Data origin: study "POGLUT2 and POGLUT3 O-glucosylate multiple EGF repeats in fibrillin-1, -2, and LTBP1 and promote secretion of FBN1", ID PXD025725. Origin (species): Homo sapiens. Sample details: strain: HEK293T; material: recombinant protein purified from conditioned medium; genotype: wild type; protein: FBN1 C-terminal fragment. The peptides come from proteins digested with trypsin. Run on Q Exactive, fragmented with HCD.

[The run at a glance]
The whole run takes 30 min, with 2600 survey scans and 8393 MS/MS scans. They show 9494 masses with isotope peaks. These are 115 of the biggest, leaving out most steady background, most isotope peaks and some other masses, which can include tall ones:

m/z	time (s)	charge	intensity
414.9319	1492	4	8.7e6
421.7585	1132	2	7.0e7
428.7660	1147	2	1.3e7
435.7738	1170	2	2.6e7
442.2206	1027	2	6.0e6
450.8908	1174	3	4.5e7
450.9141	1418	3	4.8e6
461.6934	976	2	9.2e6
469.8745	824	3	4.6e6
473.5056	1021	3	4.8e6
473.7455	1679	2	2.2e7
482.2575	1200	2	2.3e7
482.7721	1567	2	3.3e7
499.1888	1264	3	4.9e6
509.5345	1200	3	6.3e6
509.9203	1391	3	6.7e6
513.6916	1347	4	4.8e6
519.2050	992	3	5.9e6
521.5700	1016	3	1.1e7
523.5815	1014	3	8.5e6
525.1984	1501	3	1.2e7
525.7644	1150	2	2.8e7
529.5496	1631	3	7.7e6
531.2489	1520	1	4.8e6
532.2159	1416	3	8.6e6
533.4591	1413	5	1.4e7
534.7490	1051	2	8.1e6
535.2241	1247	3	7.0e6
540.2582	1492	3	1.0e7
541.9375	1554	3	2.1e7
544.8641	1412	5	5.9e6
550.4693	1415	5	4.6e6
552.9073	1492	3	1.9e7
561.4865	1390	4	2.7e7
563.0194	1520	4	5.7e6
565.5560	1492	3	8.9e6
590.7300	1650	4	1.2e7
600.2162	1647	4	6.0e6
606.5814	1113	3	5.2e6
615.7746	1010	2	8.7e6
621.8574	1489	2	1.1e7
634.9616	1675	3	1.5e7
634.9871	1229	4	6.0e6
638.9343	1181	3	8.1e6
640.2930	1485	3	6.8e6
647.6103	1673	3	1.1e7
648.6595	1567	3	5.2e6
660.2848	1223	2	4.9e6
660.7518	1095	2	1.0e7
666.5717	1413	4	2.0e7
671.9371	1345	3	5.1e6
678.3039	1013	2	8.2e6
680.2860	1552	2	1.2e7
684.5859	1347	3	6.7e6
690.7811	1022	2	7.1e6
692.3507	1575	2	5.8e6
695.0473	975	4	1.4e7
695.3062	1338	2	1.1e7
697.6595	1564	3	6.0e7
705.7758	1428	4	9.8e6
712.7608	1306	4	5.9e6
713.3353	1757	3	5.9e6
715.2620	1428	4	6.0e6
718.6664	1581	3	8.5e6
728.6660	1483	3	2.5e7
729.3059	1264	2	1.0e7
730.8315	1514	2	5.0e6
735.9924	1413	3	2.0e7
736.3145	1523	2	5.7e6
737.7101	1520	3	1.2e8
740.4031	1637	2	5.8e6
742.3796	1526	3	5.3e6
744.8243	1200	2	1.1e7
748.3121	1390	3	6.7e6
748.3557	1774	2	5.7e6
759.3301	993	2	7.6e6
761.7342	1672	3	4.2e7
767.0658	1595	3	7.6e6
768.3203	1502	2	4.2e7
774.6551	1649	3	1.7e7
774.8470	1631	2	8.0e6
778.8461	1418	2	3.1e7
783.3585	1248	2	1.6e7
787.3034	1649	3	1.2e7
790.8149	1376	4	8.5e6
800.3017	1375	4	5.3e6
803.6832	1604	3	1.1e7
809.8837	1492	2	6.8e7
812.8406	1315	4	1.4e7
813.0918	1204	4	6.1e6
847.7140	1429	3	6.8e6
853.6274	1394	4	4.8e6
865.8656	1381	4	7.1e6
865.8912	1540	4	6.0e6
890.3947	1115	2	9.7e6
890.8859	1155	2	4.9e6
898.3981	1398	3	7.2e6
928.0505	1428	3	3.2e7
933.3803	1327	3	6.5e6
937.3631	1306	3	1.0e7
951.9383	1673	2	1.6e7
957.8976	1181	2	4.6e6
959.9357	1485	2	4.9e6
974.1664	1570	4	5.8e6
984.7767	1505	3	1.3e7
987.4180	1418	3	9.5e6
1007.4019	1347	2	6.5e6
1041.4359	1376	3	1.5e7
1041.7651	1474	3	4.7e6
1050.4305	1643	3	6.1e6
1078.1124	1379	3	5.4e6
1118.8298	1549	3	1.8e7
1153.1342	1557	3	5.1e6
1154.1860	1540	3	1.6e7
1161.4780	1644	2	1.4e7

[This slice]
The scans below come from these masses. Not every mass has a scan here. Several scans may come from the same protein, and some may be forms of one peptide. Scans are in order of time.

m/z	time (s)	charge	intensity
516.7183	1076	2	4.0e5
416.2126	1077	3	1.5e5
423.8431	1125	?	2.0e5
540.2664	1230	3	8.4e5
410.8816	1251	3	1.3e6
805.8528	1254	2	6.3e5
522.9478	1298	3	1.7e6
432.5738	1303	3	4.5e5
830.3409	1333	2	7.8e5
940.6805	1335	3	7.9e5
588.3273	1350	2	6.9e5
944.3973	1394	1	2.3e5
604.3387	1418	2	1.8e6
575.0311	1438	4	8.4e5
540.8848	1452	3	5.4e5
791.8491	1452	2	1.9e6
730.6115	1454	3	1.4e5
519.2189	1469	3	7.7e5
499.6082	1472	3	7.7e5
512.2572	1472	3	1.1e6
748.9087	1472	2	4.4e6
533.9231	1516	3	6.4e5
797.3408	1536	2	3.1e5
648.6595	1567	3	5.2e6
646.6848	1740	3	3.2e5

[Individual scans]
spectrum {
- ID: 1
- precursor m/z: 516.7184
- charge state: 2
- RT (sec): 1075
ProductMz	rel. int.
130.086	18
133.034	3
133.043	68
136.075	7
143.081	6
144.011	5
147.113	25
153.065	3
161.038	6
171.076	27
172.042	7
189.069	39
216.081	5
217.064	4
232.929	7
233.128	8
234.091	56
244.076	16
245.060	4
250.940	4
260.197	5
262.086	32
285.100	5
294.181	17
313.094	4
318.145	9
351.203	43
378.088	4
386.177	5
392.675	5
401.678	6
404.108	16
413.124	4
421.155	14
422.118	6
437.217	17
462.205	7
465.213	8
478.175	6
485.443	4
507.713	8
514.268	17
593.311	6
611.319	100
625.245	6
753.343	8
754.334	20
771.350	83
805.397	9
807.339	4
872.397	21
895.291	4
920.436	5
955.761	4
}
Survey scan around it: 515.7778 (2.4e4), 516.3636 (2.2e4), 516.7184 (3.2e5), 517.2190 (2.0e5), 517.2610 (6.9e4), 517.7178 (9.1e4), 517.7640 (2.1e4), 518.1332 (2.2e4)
Annotation: 130.086 -> y1-NH3+, 133.043 -> a1+, 136.075 -> imm. Y, 147.113 -> y1+, 234.091 -> a2+, 244.076 -> b2-H2O+, 262.086 -> b2+, 294.181 -> y2+, 318.145 -> PYG internal, 351.203 -> y3+, 386.177 -> y6++, 404.108 -> b3-H2O+, 421.155 -> C[+57.0215]PY internal, 422.118 -> b3+, 465.213 -> PYGF internal, 478.175 -> C[+57.0215]PYG internal, 507.713 -> precursor-H2O++, 514.268 -> y4+, 611.319 -> y5+, 771.350 -> y6+, 872.397 -> y7+
Proposed peptide: C[+57.0215]TC[+57.0215]PYGFK
Estimated confidence: 99%
Protein: Slit homolog 2 protein (SLIT2, O94813)

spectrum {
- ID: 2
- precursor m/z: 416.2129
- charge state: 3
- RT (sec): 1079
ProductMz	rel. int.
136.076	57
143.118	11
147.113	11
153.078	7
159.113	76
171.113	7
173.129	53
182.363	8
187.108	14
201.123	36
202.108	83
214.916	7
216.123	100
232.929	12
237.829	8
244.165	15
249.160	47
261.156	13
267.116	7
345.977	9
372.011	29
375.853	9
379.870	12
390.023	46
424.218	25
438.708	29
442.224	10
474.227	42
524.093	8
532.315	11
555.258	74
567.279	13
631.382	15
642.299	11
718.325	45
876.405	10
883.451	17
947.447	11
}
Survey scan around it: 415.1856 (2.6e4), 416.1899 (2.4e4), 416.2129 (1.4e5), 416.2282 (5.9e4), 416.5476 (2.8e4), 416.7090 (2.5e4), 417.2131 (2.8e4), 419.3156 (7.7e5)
Annotation: 147.113 -> y1+, 173.129 -> a2+, 201.123 -> b2+, 244.165 -> y2+, 438.708 -> y7++, 442.224 -> y8-CH4SO++, 474.227 -> y8++, 567.279 -> y10++, 642.299 -> y5+, 876.405 -> y7+, 947.447 -> y8+
Proposed peptide: LSVASFNHM[+15.9949]PK
Estimated confidence: 99%
Protein: Slit homolog 2 protein (SLIT2, O94813)

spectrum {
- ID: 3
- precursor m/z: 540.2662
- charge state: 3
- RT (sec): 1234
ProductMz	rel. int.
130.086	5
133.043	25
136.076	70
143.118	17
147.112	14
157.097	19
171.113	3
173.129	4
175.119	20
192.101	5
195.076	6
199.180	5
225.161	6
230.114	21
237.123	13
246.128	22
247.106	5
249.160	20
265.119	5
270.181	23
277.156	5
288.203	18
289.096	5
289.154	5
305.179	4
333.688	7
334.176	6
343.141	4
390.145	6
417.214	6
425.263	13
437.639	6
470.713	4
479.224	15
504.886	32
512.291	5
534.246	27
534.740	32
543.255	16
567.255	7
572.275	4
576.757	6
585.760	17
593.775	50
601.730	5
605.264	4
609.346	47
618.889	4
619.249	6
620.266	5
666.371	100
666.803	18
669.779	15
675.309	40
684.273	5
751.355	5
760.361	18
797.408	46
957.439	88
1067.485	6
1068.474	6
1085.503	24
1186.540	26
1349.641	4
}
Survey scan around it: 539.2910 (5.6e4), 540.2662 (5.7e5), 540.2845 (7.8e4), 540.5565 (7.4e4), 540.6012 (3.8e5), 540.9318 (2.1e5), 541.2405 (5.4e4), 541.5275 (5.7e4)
Annotation: 133.043 -> imm. C(cam), 136.076 -> imm. Y, 143.118 -> GL-CO internal, 157.097 -> b2+, 171.113 -> GL internal, 175.119 -> y1+, 230.114 -> TQ internal, 237.123 -> YT-CO internal, 247.106 -> YT-H2O internal, 249.160 -> LY-CO internal, 265.119 -> YT internal, 270.181 -> b3+, 277.156 -> LY internal, 288.203 -> y2+, 289.096 -> QC[+57.0215] internal, 305.179 -> y5++, 333.688 -> y6++, 334.176 -> GLY internal, 390.145 -> TQC[+57.0215] internal, 425.263 -> y3+, 470.713 -> y8-NH3++, 479.224 -> y8++, 512.291 -> y4+, 534.246 -> y9-H2O++, 534.740 -> y9-NH3++, 543.255 -> y9++, 593.775 -> y10++, 609.346 -> y5+, 666.371 -> y6+, 666.803 -> y11-NH3++, 675.309 -> y11++, 751.355 -> y13-H2O++, 760.361 -> y13++, 797.408 -> y7+, 957.439 -> y8+, 1067.485 -> y9-H2O+, 1068.474 -> y9-NH3+, 1085.503 -> y9+, 1186.540 -> y10+
Proposed peptide: VGLYTQC[+57.0215]MGPSHLR
Estimated confidence: 99%
Protein: Slit homolog 2 protein (SLIT2, O94813)

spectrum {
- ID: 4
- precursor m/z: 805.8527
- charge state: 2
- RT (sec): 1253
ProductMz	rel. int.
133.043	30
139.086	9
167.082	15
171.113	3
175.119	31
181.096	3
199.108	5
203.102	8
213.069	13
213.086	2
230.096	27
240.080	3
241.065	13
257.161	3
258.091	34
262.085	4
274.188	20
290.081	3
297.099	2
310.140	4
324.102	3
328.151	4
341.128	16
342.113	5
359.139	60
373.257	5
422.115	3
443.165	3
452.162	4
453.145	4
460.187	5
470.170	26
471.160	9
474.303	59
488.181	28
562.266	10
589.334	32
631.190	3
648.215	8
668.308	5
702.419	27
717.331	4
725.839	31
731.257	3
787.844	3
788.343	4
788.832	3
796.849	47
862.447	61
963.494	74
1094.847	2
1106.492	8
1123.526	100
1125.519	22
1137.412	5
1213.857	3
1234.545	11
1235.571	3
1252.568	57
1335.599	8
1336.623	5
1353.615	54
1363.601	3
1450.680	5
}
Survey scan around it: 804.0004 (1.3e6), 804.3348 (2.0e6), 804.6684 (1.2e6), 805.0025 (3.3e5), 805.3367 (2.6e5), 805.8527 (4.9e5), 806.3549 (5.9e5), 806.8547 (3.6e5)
Annotation: 133.043 -> a1+, 171.113 -> PT-CO internal, 175.119 -> y1+, 181.096 -> PT-H2O internal, 199.108 -> PT internal, 230.096 -> a2+, 240.080 -> b2-H2O+, 257.161 -> y2-NH3+, 258.091 -> b2+, 262.085 -> C[+57.0215]T internal, 274.188 -> y2+, 290.081 -> EC[+57.0215] internal, 310.140 -> PTE-H2O internal, 328.151 -> PTE internal, 341.128 -> b3-H2O+, 359.139 -> b3+, 373.257 -> y3+, 422.115 -> C[+57.0215]TC[+57.0215] internal, 460.187 -> a4+, 470.170 -> b4-H2O+, 474.303 -> y4+, 488.181 -> b4+, 562.266 -> y9++, 589.334 -> y5+, 648.215 -> b5+, 668.308 -> y11-H2O++, 702.419 -> y6+, 717.331 -> y12-NH3++, 725.839 -> y12++, 731.257 -> b6-H2O+, 796.849 -> precursor-H2O++, 862.447 -> y7+, 963.494 -> y8+, 1106.492 -> y9-NH3+, 1123.526 -> y9+, 1137.412 -> b9+, 1252.568 -> y10+, 1335.599 -> y11-H2O+, 1353.615 -> y11+, 1450.680 -> y12+
Proposed peptide: C[+57.0215]PTEC[+57.0215]TC[+57.0215]LDTVVR
Estimated confidence: 99%
Protein: Slit homolog 2 protein (SLIT2, O94813)

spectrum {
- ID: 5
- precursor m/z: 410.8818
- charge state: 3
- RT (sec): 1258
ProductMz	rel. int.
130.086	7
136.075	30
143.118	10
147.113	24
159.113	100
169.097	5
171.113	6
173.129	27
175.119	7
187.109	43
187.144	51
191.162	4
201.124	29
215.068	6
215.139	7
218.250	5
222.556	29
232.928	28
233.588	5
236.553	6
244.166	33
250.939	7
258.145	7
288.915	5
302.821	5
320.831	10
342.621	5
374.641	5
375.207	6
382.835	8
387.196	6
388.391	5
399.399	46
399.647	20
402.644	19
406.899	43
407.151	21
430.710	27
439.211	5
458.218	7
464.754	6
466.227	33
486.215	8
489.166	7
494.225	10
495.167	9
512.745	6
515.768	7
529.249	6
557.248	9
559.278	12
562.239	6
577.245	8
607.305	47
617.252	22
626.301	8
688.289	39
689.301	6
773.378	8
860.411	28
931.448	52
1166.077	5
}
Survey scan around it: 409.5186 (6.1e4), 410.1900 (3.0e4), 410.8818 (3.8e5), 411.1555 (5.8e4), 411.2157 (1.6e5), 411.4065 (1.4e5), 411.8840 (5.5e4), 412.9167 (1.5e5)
Against scan 2, this peptide measures about 15.99 Da lighter. Recurring here: that scan's b2+, y1+ and y2+. Shifted by that mass, divided by the ion's charge: scan 2's y7+ to 860.411, y7++ to 430.710, y8+ to 931.448, y8++ to 466.227, y10++ to 559.278.
Annotation: 130.086 -> y1-NH3+, 147.113 -> y1+, 173.129 -> a2+, 201.124 -> b2+, 244.166 -> y2+, 258.145 -> SVA internal, 375.207 -> y3+, 387.196 -> y6++, 430.710 -> y7++, 466.227 -> y8++, 559.278 -> y10++, 773.378 -> y6+, 860.411 -> y7+, 931.448 -> y8+
Proposed peptide: LSVASFNHMPK
Estimated confidence: 99%
Protein: Slit homolog 2 protein (SLIT2, O94813)

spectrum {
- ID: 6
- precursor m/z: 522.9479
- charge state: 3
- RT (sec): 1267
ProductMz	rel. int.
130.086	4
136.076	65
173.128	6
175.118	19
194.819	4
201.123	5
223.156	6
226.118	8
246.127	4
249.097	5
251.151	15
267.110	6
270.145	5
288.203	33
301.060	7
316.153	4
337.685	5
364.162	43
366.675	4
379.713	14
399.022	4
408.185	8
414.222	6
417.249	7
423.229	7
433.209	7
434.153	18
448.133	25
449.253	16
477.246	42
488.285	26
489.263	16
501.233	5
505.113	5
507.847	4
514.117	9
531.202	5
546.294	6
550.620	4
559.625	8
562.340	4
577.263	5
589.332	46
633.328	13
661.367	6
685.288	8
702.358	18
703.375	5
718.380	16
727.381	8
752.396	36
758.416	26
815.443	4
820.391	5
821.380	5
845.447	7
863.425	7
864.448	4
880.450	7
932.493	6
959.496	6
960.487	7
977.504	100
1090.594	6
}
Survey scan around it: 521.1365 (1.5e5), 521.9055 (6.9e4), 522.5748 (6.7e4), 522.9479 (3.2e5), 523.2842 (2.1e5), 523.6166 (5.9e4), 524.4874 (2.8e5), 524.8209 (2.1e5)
Annotation: 136.076 -> imm. Y, 175.118 -> y1+, 223.156 -> HI-CO internal, 226.118 -> PQ internal, 249.097 -> EH-H2O internal, 251.151 -> HI internal, 267.110 -> EH internal, 288.203 -> y2+, 364.162 -> PEH internal, 417.249 -> y3+, 449.253 -> a4+, 477.246 -> b4+, 488.285 -> y4+, 489.263 -> y8++, 589.332 -> y5+, 702.358 -> PEHIPQ internal, 718.380 -> y12-H2O++, 727.381 -> y12++, 752.396 -> y6+, 815.443 -> b7+, 863.425 -> y7-NH3+, 880.450 -> y7+, 959.496 -> y8-H2O+, 960.487 -> b8-H2O+, 977.504 -> y8+, 1090.594 -> y9+
Proposed peptide: IPEHIPQYTAELR
Estimated confidence: 99%
Protein: Slit homolog 2 protein (SLIT2, O94813)

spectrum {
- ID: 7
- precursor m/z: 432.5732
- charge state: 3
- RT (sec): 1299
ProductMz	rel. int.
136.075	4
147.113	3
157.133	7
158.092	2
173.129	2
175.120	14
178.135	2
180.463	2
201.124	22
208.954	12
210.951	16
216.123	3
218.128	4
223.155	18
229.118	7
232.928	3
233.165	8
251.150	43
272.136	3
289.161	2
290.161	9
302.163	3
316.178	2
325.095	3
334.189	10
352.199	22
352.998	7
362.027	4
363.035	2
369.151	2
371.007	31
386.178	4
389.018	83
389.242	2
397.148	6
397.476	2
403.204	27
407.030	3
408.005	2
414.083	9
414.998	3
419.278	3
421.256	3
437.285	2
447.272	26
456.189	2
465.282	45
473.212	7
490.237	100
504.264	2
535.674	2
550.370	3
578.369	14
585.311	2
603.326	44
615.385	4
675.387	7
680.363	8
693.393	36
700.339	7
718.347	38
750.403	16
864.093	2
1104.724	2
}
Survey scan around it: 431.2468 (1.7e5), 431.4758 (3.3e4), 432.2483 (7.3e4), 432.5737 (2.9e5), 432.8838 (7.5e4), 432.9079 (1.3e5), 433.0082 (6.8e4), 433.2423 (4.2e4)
Annotation: 158.092 -> y1-NH3+, 173.129 -> LS-CO internal, 175.120 -> y1+, 201.124 -> LS internal, 223.155 -> a2+, 229.118 -> ID internal, 251.150 -> b2+, 272.136 -> y2-NH3+, 289.161 -> y2+, 302.163 -> y5++, 334.189 -> b3-H2O+, 352.199 -> b3+, 386.178 -> y3-NH3+, 403.204 -> y3+, 437.285 -> a4+, 447.272 -> b4-H2O+, 465.282 -> b4+, 473.212 -> y4-NH3+, 490.237 -> y4+, 550.370 -> a5+, 578.369 -> b5+, 585.311 -> y5-H2O+, 603.326 -> y5+, 675.387 -> b6-H2O+, 693.393 -> b6+, 700.339 -> y6-H2O+, 718.347 -> y6+
Proposed peptide: HLTLIDLSNNR
Estimated confidence: 99%
Protein: Slit homolog 2 protein (SLIT2, O94813)

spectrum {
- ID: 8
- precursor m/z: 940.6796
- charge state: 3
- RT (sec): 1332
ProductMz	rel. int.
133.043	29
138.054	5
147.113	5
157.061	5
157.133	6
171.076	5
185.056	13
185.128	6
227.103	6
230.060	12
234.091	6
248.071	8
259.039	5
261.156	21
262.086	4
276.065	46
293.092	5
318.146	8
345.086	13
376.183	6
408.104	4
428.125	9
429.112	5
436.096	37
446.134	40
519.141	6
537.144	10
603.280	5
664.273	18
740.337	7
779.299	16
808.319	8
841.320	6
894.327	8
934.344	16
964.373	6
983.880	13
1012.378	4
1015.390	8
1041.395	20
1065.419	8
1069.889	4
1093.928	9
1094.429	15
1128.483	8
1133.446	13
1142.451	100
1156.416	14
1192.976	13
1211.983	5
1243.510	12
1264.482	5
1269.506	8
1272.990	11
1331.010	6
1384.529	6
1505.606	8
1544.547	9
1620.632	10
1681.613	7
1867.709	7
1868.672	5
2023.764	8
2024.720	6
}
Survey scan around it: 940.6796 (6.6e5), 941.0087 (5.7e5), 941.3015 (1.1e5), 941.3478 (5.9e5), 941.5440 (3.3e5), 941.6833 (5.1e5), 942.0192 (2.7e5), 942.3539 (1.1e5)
Annotation: 133.043 -> a1+, 147.113 -> y1+, 234.091 -> C[+57.0215]T-CO internal, 248.071 -> a2+, 261.156 -> y2+, 262.086 -> C[+57.0215]T internal, 276.065 -> b2+, 318.146 -> PGY internal, 376.183 -> y3+, 408.104 -> a3+, 436.096 -> b3+, 537.144 -> b4+, 603.280 -> PGYVGE internal, 664.273 -> y5+, 779.299 -> y6+, 841.320 -> y13++, 894.327 -> y7+, 934.344 -> y15++, 983.880 -> y16++, 1041.395 -> y8+, 1065.419 -> y17++, 1069.889 -> b18-H2O++, 1093.928 -> y18++, 1094.429 -> y18++ isotope, 1133.446 -> y19-H2O++, 1142.451 -> y19++, 1156.416 -> y9+, 1192.976 -> y20++, 1264.482 -> y21-NH3++, 1269.506 -> y10+, 1272.990 -> y21++, 1384.529 -> y11+, 1681.613 -> y13+
Proposed peptide: C[+57.0215]DC[+57.0215]TPGYVGEHC[+57.0215]DIDFDDC[+57.0215]QDNK
Estimated confidence: 99%
Protein: Slit homolog 2 protein (SLIT2, O94813)

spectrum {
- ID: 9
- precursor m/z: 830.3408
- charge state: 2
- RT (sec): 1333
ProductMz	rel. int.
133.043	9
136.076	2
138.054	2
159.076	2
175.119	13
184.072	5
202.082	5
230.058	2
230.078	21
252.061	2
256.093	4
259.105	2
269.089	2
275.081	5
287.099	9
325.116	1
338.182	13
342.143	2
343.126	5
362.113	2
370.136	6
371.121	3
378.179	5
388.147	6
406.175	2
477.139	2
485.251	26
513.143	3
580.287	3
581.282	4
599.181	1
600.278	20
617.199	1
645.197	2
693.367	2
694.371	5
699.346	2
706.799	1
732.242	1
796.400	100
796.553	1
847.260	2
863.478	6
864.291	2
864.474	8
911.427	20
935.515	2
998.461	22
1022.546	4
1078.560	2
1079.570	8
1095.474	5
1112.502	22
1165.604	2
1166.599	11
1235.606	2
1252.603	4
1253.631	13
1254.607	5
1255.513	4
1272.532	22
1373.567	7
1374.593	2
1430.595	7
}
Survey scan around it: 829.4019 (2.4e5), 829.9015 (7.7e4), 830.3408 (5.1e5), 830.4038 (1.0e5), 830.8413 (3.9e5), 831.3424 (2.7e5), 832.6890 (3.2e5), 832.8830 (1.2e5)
Annotation: 133.043 -> imm. C(cam), 136.076 -> imm. Y, 159.076 -> GT internal, 175.119 -> y1+, 202.082 -> a2+, 230.078 -> b2+, 259.105 -> a3+, 269.089 -> b3-H2O+, 275.081 -> C[+57.0215]N internal, 287.099 -> b3+, 338.182 -> y2+, 362.113 -> C[+57.0215]NS internal, 370.136 -> b4-H2O+, 371.121 -> b4-NH3+, 388.147 -> b4+, 477.139 -> C[+57.0215]NSD internal, 485.251 -> y3+, 600.278 -> y4+, 645.197 -> b6-NH3+, 699.346 -> y5+, 706.799 -> y12-H2O++, 796.400 -> y6+, 847.260 -> b8-NH3+, 911.427 -> y7+, 998.461 -> y8+, 1095.474 -> y9-NH3+, 1112.502 -> y9+, 1255.513 -> y10-NH3+, 1272.532 -> y10+, 1430.595 -> y12+
Proposed peptide: NDGTC[+57.0215]NSDPVDFYR
Estimated confidence: 99%
Protein: Slit homolog 2 protein (SLIT2, O94813)

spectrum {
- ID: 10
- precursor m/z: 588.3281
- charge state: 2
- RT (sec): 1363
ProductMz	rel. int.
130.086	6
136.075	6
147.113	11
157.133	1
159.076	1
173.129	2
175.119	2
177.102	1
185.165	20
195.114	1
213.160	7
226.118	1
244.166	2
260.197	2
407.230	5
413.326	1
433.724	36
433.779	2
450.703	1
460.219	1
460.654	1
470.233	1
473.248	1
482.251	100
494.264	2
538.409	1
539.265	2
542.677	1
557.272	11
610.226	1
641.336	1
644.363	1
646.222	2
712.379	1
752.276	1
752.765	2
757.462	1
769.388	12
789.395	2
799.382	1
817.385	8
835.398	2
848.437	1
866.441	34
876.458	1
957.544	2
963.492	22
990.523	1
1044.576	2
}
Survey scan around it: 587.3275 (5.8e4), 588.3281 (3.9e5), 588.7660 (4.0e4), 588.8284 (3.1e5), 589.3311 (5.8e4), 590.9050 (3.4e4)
Annotation: 130.086 -> y1-NH3+, 136.075 -> imm. Y, 147.113 -> y1+, 185.165 -> a2+, 195.114 -> PP internal, 213.160 -> b2+, 226.118 -> PGA internal, 407.230 -> y3+, 433.724 -> y8++, 460.219 -> PGAFS internal, 473.248 -> y9-H2O++, 482.251 -> y9++, 494.264 -> y4+, 557.272 -> PPGAFS internal, 641.336 -> y5+, 769.388 -> y7+, 848.437 -> y8-H2O+, 866.441 -> y8+, 963.492 -> y9+
Proposed peptide: VIPPGAFSPYK
Estimated confidence: 99%
Protein: Slit homolog 2 protein (SLIT2, O94813)

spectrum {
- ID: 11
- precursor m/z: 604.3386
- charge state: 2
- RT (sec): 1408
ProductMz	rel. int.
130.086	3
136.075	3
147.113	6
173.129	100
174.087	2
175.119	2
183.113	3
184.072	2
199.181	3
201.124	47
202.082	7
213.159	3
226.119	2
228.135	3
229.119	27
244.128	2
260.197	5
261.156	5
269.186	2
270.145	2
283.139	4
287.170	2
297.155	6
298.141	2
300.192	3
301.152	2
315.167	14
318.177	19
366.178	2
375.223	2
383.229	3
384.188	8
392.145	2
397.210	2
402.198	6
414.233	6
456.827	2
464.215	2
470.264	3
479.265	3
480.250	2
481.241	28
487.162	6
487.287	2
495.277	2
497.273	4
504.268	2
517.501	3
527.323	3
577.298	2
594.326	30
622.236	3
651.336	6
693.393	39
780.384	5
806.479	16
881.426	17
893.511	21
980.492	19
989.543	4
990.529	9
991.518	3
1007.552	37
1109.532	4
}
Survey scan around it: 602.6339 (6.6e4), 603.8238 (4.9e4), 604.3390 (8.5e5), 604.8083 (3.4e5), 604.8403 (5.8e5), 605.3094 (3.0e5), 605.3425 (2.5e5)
Annotation: 130.086 -> y1-NH3+, 136.075 -> imm. Y, 147.113 -> y1+, 173.129 -> a2+, 174.087 -> NS-CO internal, 183.113 -> b2-H2O+, 184.072 -> NS-H2O internal, 201.124 -> b2+, 202.082 -> NS internal, 213.159 -> LV internal, 228.135 -> LN internal, 244.128 -> y2-NH3+, 261.156 -> y2+, 287.170 -> a3+, 297.155 -> b3-H2O+, 298.141 -> b3-NH3+, 300.192 -> SLV internal, 301.152 -> y3-NH3+, 315.167 -> b3+, 318.177 -> y3+, 384.188 -> b4-H2O+, 402.198 -> b4+, 414.233 -> NSLV internal, 464.215 -> y4-NH3+, 481.241 -> y4+, 495.277 -> y9-H2O++, 497.273 -> b5-H2O+, 577.298 -> y5-NH3+, 594.326 -> y5+, 693.393 -> y6+, 806.479 -> y7+, 893.511 -> y8+, 989.543 -> y9-H2O+, 990.529 -> y9-NH3+, 1007.552 -> y9+
Proposed peptide: SLNSLVLYGNK
Estimated confidence: 99%
Protein: Slit homolog 2 protein (SLIT2, O94813) (or a close relative)

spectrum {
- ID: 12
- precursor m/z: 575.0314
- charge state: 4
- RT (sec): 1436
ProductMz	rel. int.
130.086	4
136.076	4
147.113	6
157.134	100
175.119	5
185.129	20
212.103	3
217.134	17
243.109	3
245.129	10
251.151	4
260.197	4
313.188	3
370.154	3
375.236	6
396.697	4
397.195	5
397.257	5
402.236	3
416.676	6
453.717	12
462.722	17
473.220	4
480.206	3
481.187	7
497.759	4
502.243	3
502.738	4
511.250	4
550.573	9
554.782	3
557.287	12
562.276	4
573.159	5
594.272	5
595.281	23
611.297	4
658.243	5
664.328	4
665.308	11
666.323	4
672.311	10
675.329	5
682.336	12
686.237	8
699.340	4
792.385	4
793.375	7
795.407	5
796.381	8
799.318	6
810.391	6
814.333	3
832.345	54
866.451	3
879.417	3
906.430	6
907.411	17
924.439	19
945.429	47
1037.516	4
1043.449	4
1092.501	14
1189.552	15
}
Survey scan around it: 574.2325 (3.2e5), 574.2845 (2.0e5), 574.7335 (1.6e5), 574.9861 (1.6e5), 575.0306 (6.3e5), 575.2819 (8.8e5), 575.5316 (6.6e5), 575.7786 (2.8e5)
Annotation: 130.086 -> y1-NH3+, 147.113 -> y1+, 157.134 -> a2+, 185.129 -> b2+, 212.103 -> NP internal, 217.134 -> PF-CO internal, 243.109 -> QN internal, 245.129 -> PF internal, 251.151 -> HL internal, 260.197 -> y2+, 313.188 -> b3+, 370.154 -> TMH internal, 397.257 -> y3+, 416.676 -> y6++, 473.220 -> y7++, 497.759 -> b9++, 554.782 -> b10++, 557.287 -> y4+, 573.159 -> C[+57.0215]DC[+57.0215]H internal, 595.281 -> y9++, 664.328 -> b6-H2O+, 665.308 -> b6-NH3+, 672.311 -> y5+, 682.336 -> b6+, 814.333 -> y6-H2O+, 832.345 -> y6+, 866.451 -> b8+, 945.429 -> y7+, 1092.501 -> y8+, 1189.552 -> y9+
Proposed peptide: AIQTMHLAQNPFIC[+57.0215]DC[+57.0215]HLK
Estimated confidence: 99%
Protein: Slit homolog 2 protein (SLIT2, O94813)

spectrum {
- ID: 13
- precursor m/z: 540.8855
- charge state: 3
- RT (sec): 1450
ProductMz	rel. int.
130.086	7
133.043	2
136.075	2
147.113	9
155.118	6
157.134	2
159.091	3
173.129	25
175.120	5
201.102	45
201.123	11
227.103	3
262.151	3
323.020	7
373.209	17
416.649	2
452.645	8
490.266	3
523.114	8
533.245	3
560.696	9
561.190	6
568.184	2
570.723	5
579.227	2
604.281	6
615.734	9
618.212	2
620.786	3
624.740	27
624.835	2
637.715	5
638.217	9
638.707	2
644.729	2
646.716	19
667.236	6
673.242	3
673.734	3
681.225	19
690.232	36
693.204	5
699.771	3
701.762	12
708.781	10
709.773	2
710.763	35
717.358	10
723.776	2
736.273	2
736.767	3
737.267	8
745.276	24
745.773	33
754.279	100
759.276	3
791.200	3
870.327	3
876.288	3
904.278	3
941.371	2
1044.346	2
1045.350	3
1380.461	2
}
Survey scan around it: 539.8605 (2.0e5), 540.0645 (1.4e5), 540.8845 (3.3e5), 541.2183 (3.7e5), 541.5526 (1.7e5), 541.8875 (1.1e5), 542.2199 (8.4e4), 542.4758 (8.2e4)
Annotation: 130.086 -> y1-NH3+, 133.043 -> imm. C(cam), 147.113 -> y1+, 173.129 -> a2+, 201.123 -> b2+, 227.103 -> PE internal, 373.209 -> y3+, 533.245 -> y4+, 604.281 -> y5+, 615.734 -> y10-H2O++, 624.740 -> y10++, 673.242 -> y11-H2O++, 673.734 -> y11-NH3++, 701.762 -> y12-H2O++, 710.763 -> y12++, 717.358 -> y6+, 745.276 -> y13-H2O++, 745.773 -> y13-NH3++, 754.279 -> y13++, 870.327 -> y7+, 876.288 -> a8+, 904.278 -> b8+, 941.371 -> y8+
Proposed peptide: LSGDC[+57.0215]FADLAC[+57.0215]PEK plus a potassium ion in place of a proton (+37.956 Da), site not determined
Estimated confidence: 90%
Protein: Slit homolog 2 protein (SLIT2, O94813)

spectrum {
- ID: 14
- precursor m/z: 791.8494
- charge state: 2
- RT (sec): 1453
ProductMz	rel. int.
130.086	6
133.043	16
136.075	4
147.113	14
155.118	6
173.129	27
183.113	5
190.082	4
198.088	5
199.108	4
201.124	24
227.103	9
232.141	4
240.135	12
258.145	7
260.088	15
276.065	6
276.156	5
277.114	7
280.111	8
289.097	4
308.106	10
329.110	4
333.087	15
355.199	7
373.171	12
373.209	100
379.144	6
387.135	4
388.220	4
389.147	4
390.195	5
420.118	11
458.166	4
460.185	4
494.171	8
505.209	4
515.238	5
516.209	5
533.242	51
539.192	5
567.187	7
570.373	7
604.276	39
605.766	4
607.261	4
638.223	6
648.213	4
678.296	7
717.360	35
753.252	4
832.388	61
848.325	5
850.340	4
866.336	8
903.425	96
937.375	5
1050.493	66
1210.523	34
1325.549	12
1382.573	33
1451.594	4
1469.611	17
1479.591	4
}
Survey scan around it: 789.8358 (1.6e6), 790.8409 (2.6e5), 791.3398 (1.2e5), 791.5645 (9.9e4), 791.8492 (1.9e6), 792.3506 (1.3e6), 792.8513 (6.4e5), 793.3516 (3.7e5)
Compared with scan 13, the neutral mass is about 37.95 Da lighter. The peaks in common include that scan's b2+, y1+, y3+, y4+, y5+ and y6+. Moved by the same mass, divided by the ion's charge: scan 13's b8+ to 866.336, y7+ to 832.388, y8+ to 903.425, y10++ to 605.766.
Annotation: 130.086 -> y1-NH3+, 133.043 -> imm. C(cam), 147.113 -> y1+, 173.129 -> a2+, 183.113 -> b2-H2O+, 199.108 -> PE-CO internal, 201.124 -> b2+, 227.103 -> PE internal, 240.135 -> b3-H2O+, 258.145 -> b3+, 260.088 -> SGD internal, 276.065 -> DC[+57.0215] internal, 276.156 -> y2+, 280.111 -> C[+57.0215]F-CO internal, 308.106 -> C[+57.0215]F internal, 333.087 -> GDC[+57.0215] internal, 355.199 -> y3-H2O+, 373.171 -> b4+, 373.209 -> y3+, 379.144 -> C[+57.0215]FA internal, 387.135 -> C[+57.0215]PE internal, 420.118 -> SGDC[+57.0215] internal, 460.185 -> DLAC[+57.0215] internal, 494.171 -> DC[+57.0215]FA internal, 516.209 -> y4-NH3+, 533.242 -> y4+, 604.276 -> y5+, 605.766 -> y10++, 717.360 -> y6+, 832.388 -> y7+, 848.325 -> b8-H2O+, 866.336 -> b8+, 903.425 -> y8+, 1050.493 -> y9+, 1210.523 -> y10+, 1325.549 -> y11+, 1382.573 -> y12+, 1451.594 -> y13-H2O+, 1469.611 -> y13+
Proposed peptide: LSGDC[+57.0215]FADLAC[+57.0215]PEK
Estimated confidence: 99%
Protein: Slit homolog 2 protein (SLIT2, O94813)

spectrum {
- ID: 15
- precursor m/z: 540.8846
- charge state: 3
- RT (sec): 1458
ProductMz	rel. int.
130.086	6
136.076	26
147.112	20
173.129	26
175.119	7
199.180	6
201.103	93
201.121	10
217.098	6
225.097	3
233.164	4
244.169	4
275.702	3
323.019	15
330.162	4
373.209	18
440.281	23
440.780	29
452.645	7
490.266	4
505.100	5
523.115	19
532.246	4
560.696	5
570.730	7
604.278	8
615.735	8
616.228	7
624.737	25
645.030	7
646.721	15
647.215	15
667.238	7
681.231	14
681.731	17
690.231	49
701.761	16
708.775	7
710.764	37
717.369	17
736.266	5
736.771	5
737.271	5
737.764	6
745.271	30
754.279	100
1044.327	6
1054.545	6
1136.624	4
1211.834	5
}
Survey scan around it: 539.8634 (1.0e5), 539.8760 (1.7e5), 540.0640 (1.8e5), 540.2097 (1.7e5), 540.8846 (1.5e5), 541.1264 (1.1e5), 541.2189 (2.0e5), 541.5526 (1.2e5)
Relative to scan 14, this peptide measures about 37.95 Da heavier. Shared peaks include that scan's b2+, y1+, y3+, y5+ and y6+. Moved by the same mass, divided by the ion's charge: scan 14's y10++ to 624.737.
Annotation: 130.086 -> y1-NH3+, 147.112 -> y1+, 173.129 -> a2+, 201.121 -> b2+, 373.209 -> y3+, 604.278 -> y5+, 615.735 -> y10-H2O++, 616.228 -> y10-NH3++, 624.737 -> y10++, 701.761 -> y12-H2O++, 710.764 -> y12++, 717.369 -> y6+, 745.271 -> y13-H2O++, 754.279 -> y13++
Proposed peptide: LSGDC[+57.0215]FADLAC[+57.0215]PEK with a calcium ion in place of two protons (+37.947 Da); the site is not settled
Estimated confidence: 90%
Protein: Slit homolog 2 protein (SLIT2, O94813)

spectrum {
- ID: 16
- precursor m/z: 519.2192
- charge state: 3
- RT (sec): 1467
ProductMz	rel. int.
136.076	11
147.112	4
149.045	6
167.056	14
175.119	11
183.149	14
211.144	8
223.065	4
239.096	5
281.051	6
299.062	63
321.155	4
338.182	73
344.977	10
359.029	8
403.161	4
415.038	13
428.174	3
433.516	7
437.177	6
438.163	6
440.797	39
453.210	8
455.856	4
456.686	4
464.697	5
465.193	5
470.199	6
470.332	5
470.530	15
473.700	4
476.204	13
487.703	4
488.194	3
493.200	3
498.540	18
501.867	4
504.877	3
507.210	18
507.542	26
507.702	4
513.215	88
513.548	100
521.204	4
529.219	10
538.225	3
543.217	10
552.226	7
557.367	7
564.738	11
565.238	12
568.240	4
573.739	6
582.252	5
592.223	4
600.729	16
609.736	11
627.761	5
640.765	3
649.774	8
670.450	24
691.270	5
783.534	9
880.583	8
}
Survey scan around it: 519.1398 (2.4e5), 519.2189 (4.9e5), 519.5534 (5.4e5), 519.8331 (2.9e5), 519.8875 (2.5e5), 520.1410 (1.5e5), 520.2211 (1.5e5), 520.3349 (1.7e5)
Annotation: 136.076 -> imm. Y, 175.119 -> y1+, 321.155 -> y2-NH3+, 338.182 -> y2+, 403.161 -> b3-H2O+, 433.516 -> y10+++, 438.163 -> y7++, 453.210 -> y3+, 476.204 -> y11+++, 513.215 -> precursor-H2O+++, 513.548 -> precursor-NH3+++, 568.240 -> b4+, 640.765 -> y10-H2O++, 649.774 -> y10++
Proposed peptide: EQYFIPGTEDYR with a calcium ion in place of two protons (+37.947 Da) (unlocalised)
Estimated confidence: 90%
Protein: Slit homolog 2 protein (SLIT2, O94813)

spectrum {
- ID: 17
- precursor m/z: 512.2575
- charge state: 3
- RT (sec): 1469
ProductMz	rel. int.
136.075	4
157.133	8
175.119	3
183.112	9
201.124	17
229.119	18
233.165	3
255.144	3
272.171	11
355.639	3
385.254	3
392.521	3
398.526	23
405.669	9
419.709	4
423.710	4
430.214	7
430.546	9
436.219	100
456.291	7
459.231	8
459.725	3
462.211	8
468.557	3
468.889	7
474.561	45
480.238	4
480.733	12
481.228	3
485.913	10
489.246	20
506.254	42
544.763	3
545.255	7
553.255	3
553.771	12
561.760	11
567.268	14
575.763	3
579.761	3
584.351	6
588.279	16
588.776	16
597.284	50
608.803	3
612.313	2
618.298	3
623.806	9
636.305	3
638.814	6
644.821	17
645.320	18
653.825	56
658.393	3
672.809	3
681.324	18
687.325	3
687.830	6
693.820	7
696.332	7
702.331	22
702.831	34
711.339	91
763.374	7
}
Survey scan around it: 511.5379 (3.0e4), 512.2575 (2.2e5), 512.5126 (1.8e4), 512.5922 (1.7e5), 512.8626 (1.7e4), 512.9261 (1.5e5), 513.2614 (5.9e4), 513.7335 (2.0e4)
Annotation: 175.119 -> y1+, 201.124 -> a2+, 229.119 -> b2+, 255.144 -> y2-NH3+, 272.171 -> y2+, 385.254 -> y3+, 398.526 -> y10+++, 436.219 -> y11+++, 456.291 -> y4+, 474.561 -> y12+++, 506.254 -> precursor-H2O+++, 544.763 -> y9-H2O++, 545.255 -> y9-NH3++, 553.771 -> y9++, 584.351 -> y5+, 588.279 -> y10-H2O++, 588.776 -> y10-NH3++, 597.284 -> y10++, 644.821 -> y11-H2O++, 645.320 -> y11-NH3++, 653.825 -> y11++, 702.331 -> y12-H2O++, 702.831 -> y12-NH3++, 711.339 -> y12++
Proposed peptide: LDLSENQIQAIPR with a calcium ion in place of two protons (+37.947 Da) (unlocalised)
Estimated confidence: 90%
Protein: Slit homolog 2 protein (SLIT2, O94813)

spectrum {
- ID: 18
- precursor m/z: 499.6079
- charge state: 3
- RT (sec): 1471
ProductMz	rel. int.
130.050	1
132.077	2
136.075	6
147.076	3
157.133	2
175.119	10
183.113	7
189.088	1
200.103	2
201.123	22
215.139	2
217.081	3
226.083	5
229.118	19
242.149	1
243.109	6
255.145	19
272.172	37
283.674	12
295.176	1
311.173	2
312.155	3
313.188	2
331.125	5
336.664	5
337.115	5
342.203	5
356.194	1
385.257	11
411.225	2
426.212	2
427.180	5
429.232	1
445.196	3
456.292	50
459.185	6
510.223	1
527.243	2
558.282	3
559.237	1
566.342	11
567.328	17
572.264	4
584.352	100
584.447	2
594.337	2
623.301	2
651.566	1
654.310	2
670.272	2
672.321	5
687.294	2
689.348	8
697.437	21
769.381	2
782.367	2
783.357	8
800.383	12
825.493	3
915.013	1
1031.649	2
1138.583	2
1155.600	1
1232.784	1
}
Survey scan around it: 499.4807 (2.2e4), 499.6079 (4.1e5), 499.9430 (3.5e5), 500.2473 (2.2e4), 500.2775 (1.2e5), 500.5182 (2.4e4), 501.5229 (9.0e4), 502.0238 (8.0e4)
Relative to scan 17, the neutral mass is about 37.95 Da lighter. The peaks in common include that scan's b2+, y1+, y2+, y3+, y4+ and y5+.
Annotation: 175.119 -> y1+, 189.088 -> SE-CO internal, 200.103 -> QA internal, 201.123 -> a2+, 217.081 -> SE internal, 229.118 -> b2+, 242.149 -> QI internal, 243.109 -> NQ internal, 255.145 -> y2-NH3+, 272.172 -> y2+, 313.188 -> IQA internal, 331.125 -> SEN internal, 342.203 -> b3+, 356.194 -> NQI internal, 385.257 -> y3+, 411.225 -> b4-H2O+, 429.232 -> b4+, 445.196 -> DLSE internal, 456.292 -> y4+, 459.185 -> SENQ internal, 558.282 -> b5+, 567.328 -> y5-NH3+, 584.352 -> y5+, 654.310 -> b6-H2O+, 672.321 -> b6+, 697.437 -> y6+, 782.367 -> b7-H2O+, 783.357 -> b7-NH3+, 800.383 -> b7+, 825.493 -> y7+, 1138.583 -> y10-NH3+, 1155.600 -> y10+
Proposed peptide: LDLSENQIQAIPR
Estimated confidence: 99%
Protein: Slit homolog 2 protein (SLIT2, O94813)

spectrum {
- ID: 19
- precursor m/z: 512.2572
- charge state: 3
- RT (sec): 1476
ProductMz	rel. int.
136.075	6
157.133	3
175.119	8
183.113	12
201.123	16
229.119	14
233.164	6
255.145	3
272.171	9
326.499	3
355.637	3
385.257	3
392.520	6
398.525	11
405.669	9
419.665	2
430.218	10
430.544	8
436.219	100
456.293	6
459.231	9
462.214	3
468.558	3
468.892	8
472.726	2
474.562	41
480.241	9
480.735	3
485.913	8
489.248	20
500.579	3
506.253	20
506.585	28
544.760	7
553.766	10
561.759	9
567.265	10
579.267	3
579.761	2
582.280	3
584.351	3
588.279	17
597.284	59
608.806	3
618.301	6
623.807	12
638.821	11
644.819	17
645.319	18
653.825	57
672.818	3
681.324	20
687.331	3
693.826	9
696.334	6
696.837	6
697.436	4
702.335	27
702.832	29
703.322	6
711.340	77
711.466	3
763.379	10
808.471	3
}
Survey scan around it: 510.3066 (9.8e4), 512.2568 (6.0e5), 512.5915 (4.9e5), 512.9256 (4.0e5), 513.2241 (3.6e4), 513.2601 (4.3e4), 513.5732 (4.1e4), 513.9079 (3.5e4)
The same precursor as scan 17 and at about the same time. Shared peaks include that scan's y5+, y9++, y10++, y10+++, y11++, y11+++, y12++ and y12+++.
Annotation: 175.119 -> y1+, 201.123 -> a2+, 229.119 -> b2+, 255.145 -> y2-NH3+, 272.171 -> y2+, 385.257 -> y3+, 398.525 -> y10+++, 436.219 -> y11+++, 456.293 -> y4+, 474.562 -> y12+++, 506.253 -> precursor-H2O+++, 506.585 -> precursor-NH3+++, 544.760 -> y9-H2O++, 553.766 -> y9++, 584.351 -> y5+, 588.279 -> y10-H2O++, 597.284 -> y10++, 644.819 -> y11-H2O++, 645.319 -> y11-NH3++, 653.825 -> y11++, 697.436 -> y6+, 702.335 -> y12-H2O++, 702.832 -> y12-NH3++, 711.340 -> y12++, 808.471 -> y7-NH3+
Proposed peptide: LDLSENQIQAIPR plus a calcium ion in place of two protons (+37.947 Da), site not determined
Estimated confidence: 90%
Protein: Slit homolog 2 protein (SLIT2, O94813)

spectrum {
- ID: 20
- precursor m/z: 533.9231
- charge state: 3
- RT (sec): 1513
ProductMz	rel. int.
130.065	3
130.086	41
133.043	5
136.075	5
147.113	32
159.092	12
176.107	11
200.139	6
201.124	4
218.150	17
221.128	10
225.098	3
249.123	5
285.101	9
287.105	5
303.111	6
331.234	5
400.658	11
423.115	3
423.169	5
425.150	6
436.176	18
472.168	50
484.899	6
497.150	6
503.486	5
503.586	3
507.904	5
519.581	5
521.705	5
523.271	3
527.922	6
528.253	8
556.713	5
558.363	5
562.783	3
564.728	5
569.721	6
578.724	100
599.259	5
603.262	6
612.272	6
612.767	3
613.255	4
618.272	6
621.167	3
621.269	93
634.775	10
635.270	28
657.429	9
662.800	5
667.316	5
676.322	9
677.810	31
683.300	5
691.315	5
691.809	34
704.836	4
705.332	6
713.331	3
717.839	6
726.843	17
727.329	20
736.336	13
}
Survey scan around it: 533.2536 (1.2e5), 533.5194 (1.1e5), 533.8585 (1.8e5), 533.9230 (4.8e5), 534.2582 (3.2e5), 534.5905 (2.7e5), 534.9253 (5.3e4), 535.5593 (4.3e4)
Annotation: 130.086 -> y1-NH3+, 133.043 -> imm. C(cam), 147.113 -> y1+, 200.139 -> y2-H2O+, 201.124 -> y2-NH3+, 218.150 -> y2+, 221.128 -> a2+, 249.123 -> b2+, 331.234 -> y3+, 484.899 -> y13+++, 523.271 -> y10-H2O++, 527.922 -> precursor-H2O+++, 528.253 -> precursor-H2O+++ isotope, 558.363 -> y5+, 657.429 -> y6+, 667.316 -> y12-H2O++, 676.322 -> y12++, 717.839 -> y13-H2O++, 726.843 -> y13++
Proposed peptide: FTC[+57.0215]QGPVDVNILAK, carrying a calcium ion in place of two protons (+37.947 Da) at an undetermined site
Estimated confidence: 90%
Protein: Slit homolog 2 protein (SLIT2, O94813)

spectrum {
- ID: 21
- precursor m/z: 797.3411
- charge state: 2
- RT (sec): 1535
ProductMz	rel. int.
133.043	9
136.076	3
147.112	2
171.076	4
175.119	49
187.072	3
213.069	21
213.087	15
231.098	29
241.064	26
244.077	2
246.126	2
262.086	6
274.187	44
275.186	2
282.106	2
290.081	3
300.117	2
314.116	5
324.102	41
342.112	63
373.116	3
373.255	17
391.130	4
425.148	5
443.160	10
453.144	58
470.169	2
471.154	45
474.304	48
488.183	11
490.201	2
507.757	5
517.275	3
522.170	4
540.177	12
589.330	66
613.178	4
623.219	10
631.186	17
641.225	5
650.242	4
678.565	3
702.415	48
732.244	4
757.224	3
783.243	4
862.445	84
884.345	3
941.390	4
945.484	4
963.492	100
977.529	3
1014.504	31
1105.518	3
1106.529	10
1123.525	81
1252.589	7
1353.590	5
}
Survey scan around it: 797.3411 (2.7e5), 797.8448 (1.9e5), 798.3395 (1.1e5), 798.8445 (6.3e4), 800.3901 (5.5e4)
Against scan 4, the neutral mass is about 17.02 Da lighter. The peaks in common include that scan's y2+, y3+, y4+, y5+, y6+, y7+, y8+ and y9+. Shifted by that mass: that scan's b2+ to 241.064, b3+ to 342.112, b4+ to 471.154, b5+ to 631.186.
Annotation: 133.043 -> imm. C(cam), 175.119 -> y1+, 213.069 -> a2+, 213.087 -> TE-H2O internal, 231.098 -> TE internal, 241.064 -> b2+, 244.077 -> C[+57.0215]T-H2O internal, 262.086 -> C[+57.0215]T internal, 274.187 -> y2+, 290.081 -> EC[+57.0215] internal, 314.116 -> a3+, 324.102 -> b3-H2O+, 342.112 -> b3+, 373.116 -> TEC[+57.0215]-H2O internal, 373.255 -> y3+, 391.130 -> TEC[+57.0215] internal, 443.160 -> a4+, 453.144 -> b4-H2O+, 471.154 -> b4+, 474.304 -> y4+, 488.183 -> PTEC[+57.0215] internal, 589.330 -> y5+, 613.178 -> b5-H2O+, 631.186 -> b5+, 702.415 -> y6+, 862.445 -> y7+, 945.484 -> y8-H2O+, 963.492 -> y8+, 1105.518 -> y9-H2O+, 1123.525 -> y9+
Proposed peptide: C[+39.9949]PTEC[+57.0215]TC[+57.0215]LDTVVR
Estimated confidence: 75%
Competing matches: other [25%]
Protein: Slit homolog 2 protein (SLIT2, O94813), if the peptide is right

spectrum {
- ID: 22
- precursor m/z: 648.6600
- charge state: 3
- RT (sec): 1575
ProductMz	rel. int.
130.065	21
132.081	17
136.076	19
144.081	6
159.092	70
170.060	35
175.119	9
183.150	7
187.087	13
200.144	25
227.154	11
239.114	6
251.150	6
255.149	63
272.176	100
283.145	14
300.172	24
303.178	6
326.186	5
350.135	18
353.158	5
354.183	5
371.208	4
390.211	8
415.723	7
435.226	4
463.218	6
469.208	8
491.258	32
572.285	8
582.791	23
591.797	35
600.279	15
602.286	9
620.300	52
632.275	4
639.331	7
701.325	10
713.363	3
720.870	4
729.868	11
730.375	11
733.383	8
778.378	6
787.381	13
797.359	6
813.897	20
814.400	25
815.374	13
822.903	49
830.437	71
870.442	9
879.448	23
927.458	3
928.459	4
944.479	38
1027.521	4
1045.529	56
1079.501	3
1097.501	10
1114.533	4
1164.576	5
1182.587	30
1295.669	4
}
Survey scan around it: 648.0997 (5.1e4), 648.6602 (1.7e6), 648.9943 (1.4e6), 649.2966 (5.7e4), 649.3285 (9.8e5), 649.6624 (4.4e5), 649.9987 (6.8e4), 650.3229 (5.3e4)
Annotation: 136.076 -> imm. Y, 159.092 -> imm. W, 175.119 -> y1+, 239.114 -> HT internal, 251.150 -> LH internal, 272.176 -> a2+, 300.172 -> b2+, 303.178 -> y3+, 350.135 -> ADY internal, 353.158 -> HTN internal, 371.208 -> b3+, 390.211 -> y4+, 415.723 -> y8++, 463.218 -> LADY internal, 491.258 -> y5+, 582.791 -> y11-H2O++, 591.797 -> y11++, 602.286 -> y6-H2O+, 620.300 -> y6+, 639.331 -> y12-H2O++, 720.870 -> y13-H2O++, 729.868 -> y13++, 730.375 -> y13++ isotope, 733.383 -> y7+, 778.378 -> y14-H2O++, 787.381 -> y14++, 813.897 -> y15-H2O++, 814.400 -> y15-H2O++ isotope, 822.903 -> y15++, 830.437 -> y8+, 870.442 -> y16-H2O++, 879.448 -> y16++, 927.458 -> y9-NH3+, 928.459 -> y9-NH3+ isotope, 944.479 -> y9+, 1027.521 -> y10-H2O+, 1045.529 -> y10+, 1097.501 -> b9-NH3+, 1114.533 -> b9+, 1164.576 -> y11-H2O+, 1182.587 -> y11+, 1295.669 -> y12+
Proposed peptide: WLADYLHTNPIETSGAR
Estimated confidence: 99%
Protein: Slit homolog 2 protein (SLIT2, O94813)

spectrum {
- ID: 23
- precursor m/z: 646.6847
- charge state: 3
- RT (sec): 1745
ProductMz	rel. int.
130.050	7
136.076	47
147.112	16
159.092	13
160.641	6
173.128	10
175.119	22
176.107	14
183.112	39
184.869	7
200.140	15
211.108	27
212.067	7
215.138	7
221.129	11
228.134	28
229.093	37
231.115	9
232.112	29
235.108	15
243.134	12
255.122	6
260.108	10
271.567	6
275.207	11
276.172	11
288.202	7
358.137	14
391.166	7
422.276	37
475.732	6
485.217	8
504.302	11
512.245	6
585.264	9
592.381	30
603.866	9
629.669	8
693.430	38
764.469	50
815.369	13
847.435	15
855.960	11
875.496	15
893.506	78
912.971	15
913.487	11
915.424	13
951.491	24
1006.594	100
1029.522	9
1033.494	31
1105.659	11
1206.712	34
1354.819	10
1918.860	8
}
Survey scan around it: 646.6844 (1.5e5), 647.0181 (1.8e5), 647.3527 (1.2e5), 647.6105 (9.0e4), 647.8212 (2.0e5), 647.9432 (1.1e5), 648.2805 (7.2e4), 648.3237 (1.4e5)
Annotation: 147.112 -> y1+, 200.140 -> a2+, 211.108 -> b2-NH3+, 215.138 -> LE-CO internal, 228.134 -> b2+, 229.093 -> NN internal, 243.134 -> LE internal, 275.207 -> y2+, 276.172 -> FK internal, 358.137 -> NNE internal, 422.276 -> y3+, 585.264 -> b5+, 592.381 -> y5+, 603.866 -> y11++, 693.430 -> y6+, 764.469 -> y7+, 815.369 -> b7-H2O+, 847.435 -> y15-NH3++, 855.960 -> y15++, 875.496 -> y8-H2O+, 893.506 -> y8+, 912.971 -> y16++, 915.424 -> b8-NH3+, 1006.594 -> y9+, 1105.659 -> y10+, 1206.712 -> y11+
Proposed peptide: LNNNEFTVLEATGIFKK
Estimated confidence: 99%
Protein: Slit homolog 2 protein (SLIT2, O94813)

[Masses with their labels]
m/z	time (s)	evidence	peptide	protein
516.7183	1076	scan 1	C[+57.0215]TC[+57.0215]PYGFK	SLIT2
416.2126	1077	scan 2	LSVASFNHM[+15.9949]PK	SLIT2
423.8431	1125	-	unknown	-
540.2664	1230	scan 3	VGLYTQC[+57.0215]MGPSHLR	SLIT2
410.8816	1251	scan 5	LSVASFNHMPK	SLIT2
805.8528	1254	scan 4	C[+57.0215]PTEC[+57.0215]TC[+57.0215]LDTVVR	SLIT2
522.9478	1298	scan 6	IPEHIPQYTAELR	SLIT2
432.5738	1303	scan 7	HLTLIDLSNNR	SLIT2
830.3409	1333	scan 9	NDGTC[+57.0215]NSDPVDFYR	SLIT2
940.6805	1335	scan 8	C[+57.0215]DC[+57.0215]TPGYVGEHC[+57.0215]DIDFDDC[+57.0215]QDNK	SLIT2
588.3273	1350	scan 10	VIPPGAFSPYK	SLIT2
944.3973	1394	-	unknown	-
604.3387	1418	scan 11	SLNSLVLYGNK	SLIT2 (or a close relative)
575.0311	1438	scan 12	AIQTMHLAQNPFIC[+57.0215]DC[+57.0215]HLK	SLIT2
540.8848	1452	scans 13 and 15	LSGDC[+57.0215]FADLAC[+57.0215]PEK plus a potassium ion in place of a proton (+37.956 Da), site not determined	SLIT2
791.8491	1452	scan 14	LSGDC[+57.0215]FADLAC[+57.0215]PEK	SLIT2
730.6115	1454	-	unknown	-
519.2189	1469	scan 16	EQYFIPGTEDYR, carrying a calcium ion in place of two protons (+37.947 Da) at an undetermined site	SLIT2
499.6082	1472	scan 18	LDLSENQIQAIPR	SLIT2
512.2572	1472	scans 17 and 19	LDLSENQIQAIPR + a calcium ion in place of two protons (+37.947 Da) (site open)	SLIT2
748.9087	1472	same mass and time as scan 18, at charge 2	LDLSENQIQAIPR	SLIT2
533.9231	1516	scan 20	FTC[+57.0215]QGPVDVNILAK and a calcium ion in place of two protons (+37.947 Da), position not fixed by the fragments	SLIT2
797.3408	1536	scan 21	C[+39.9949]PTEC[+57.0215]TC[+57.0215]LDTVVR (uncertain)	SLIT2, if the peptide is right
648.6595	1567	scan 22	WLADYLHTNPIETSGAR	SLIT2
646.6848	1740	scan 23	LNNNEFTVLEATGIFKK	SLIT2

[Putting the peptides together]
- Scans 1, 2, 3, 4, 5, 6, 7, 8, 9, 10, 11, 12, 13, 14, 15, 16, 17, 18, 19, 20, 22 and 23: 17 peptides of Slit homolog 2 protein (SLIT2, O94813). These scans cover residues 132-144, 190-200, 230-243, 314-324, 349-359, 421-456, 482-493, 496-509, 527-556, 727-739, 778-788, 905-918, 929-950 and 1062-1084 of its 1529 residues. 1 of the peptides could also come from a close relative. Scan 21 may belong here too.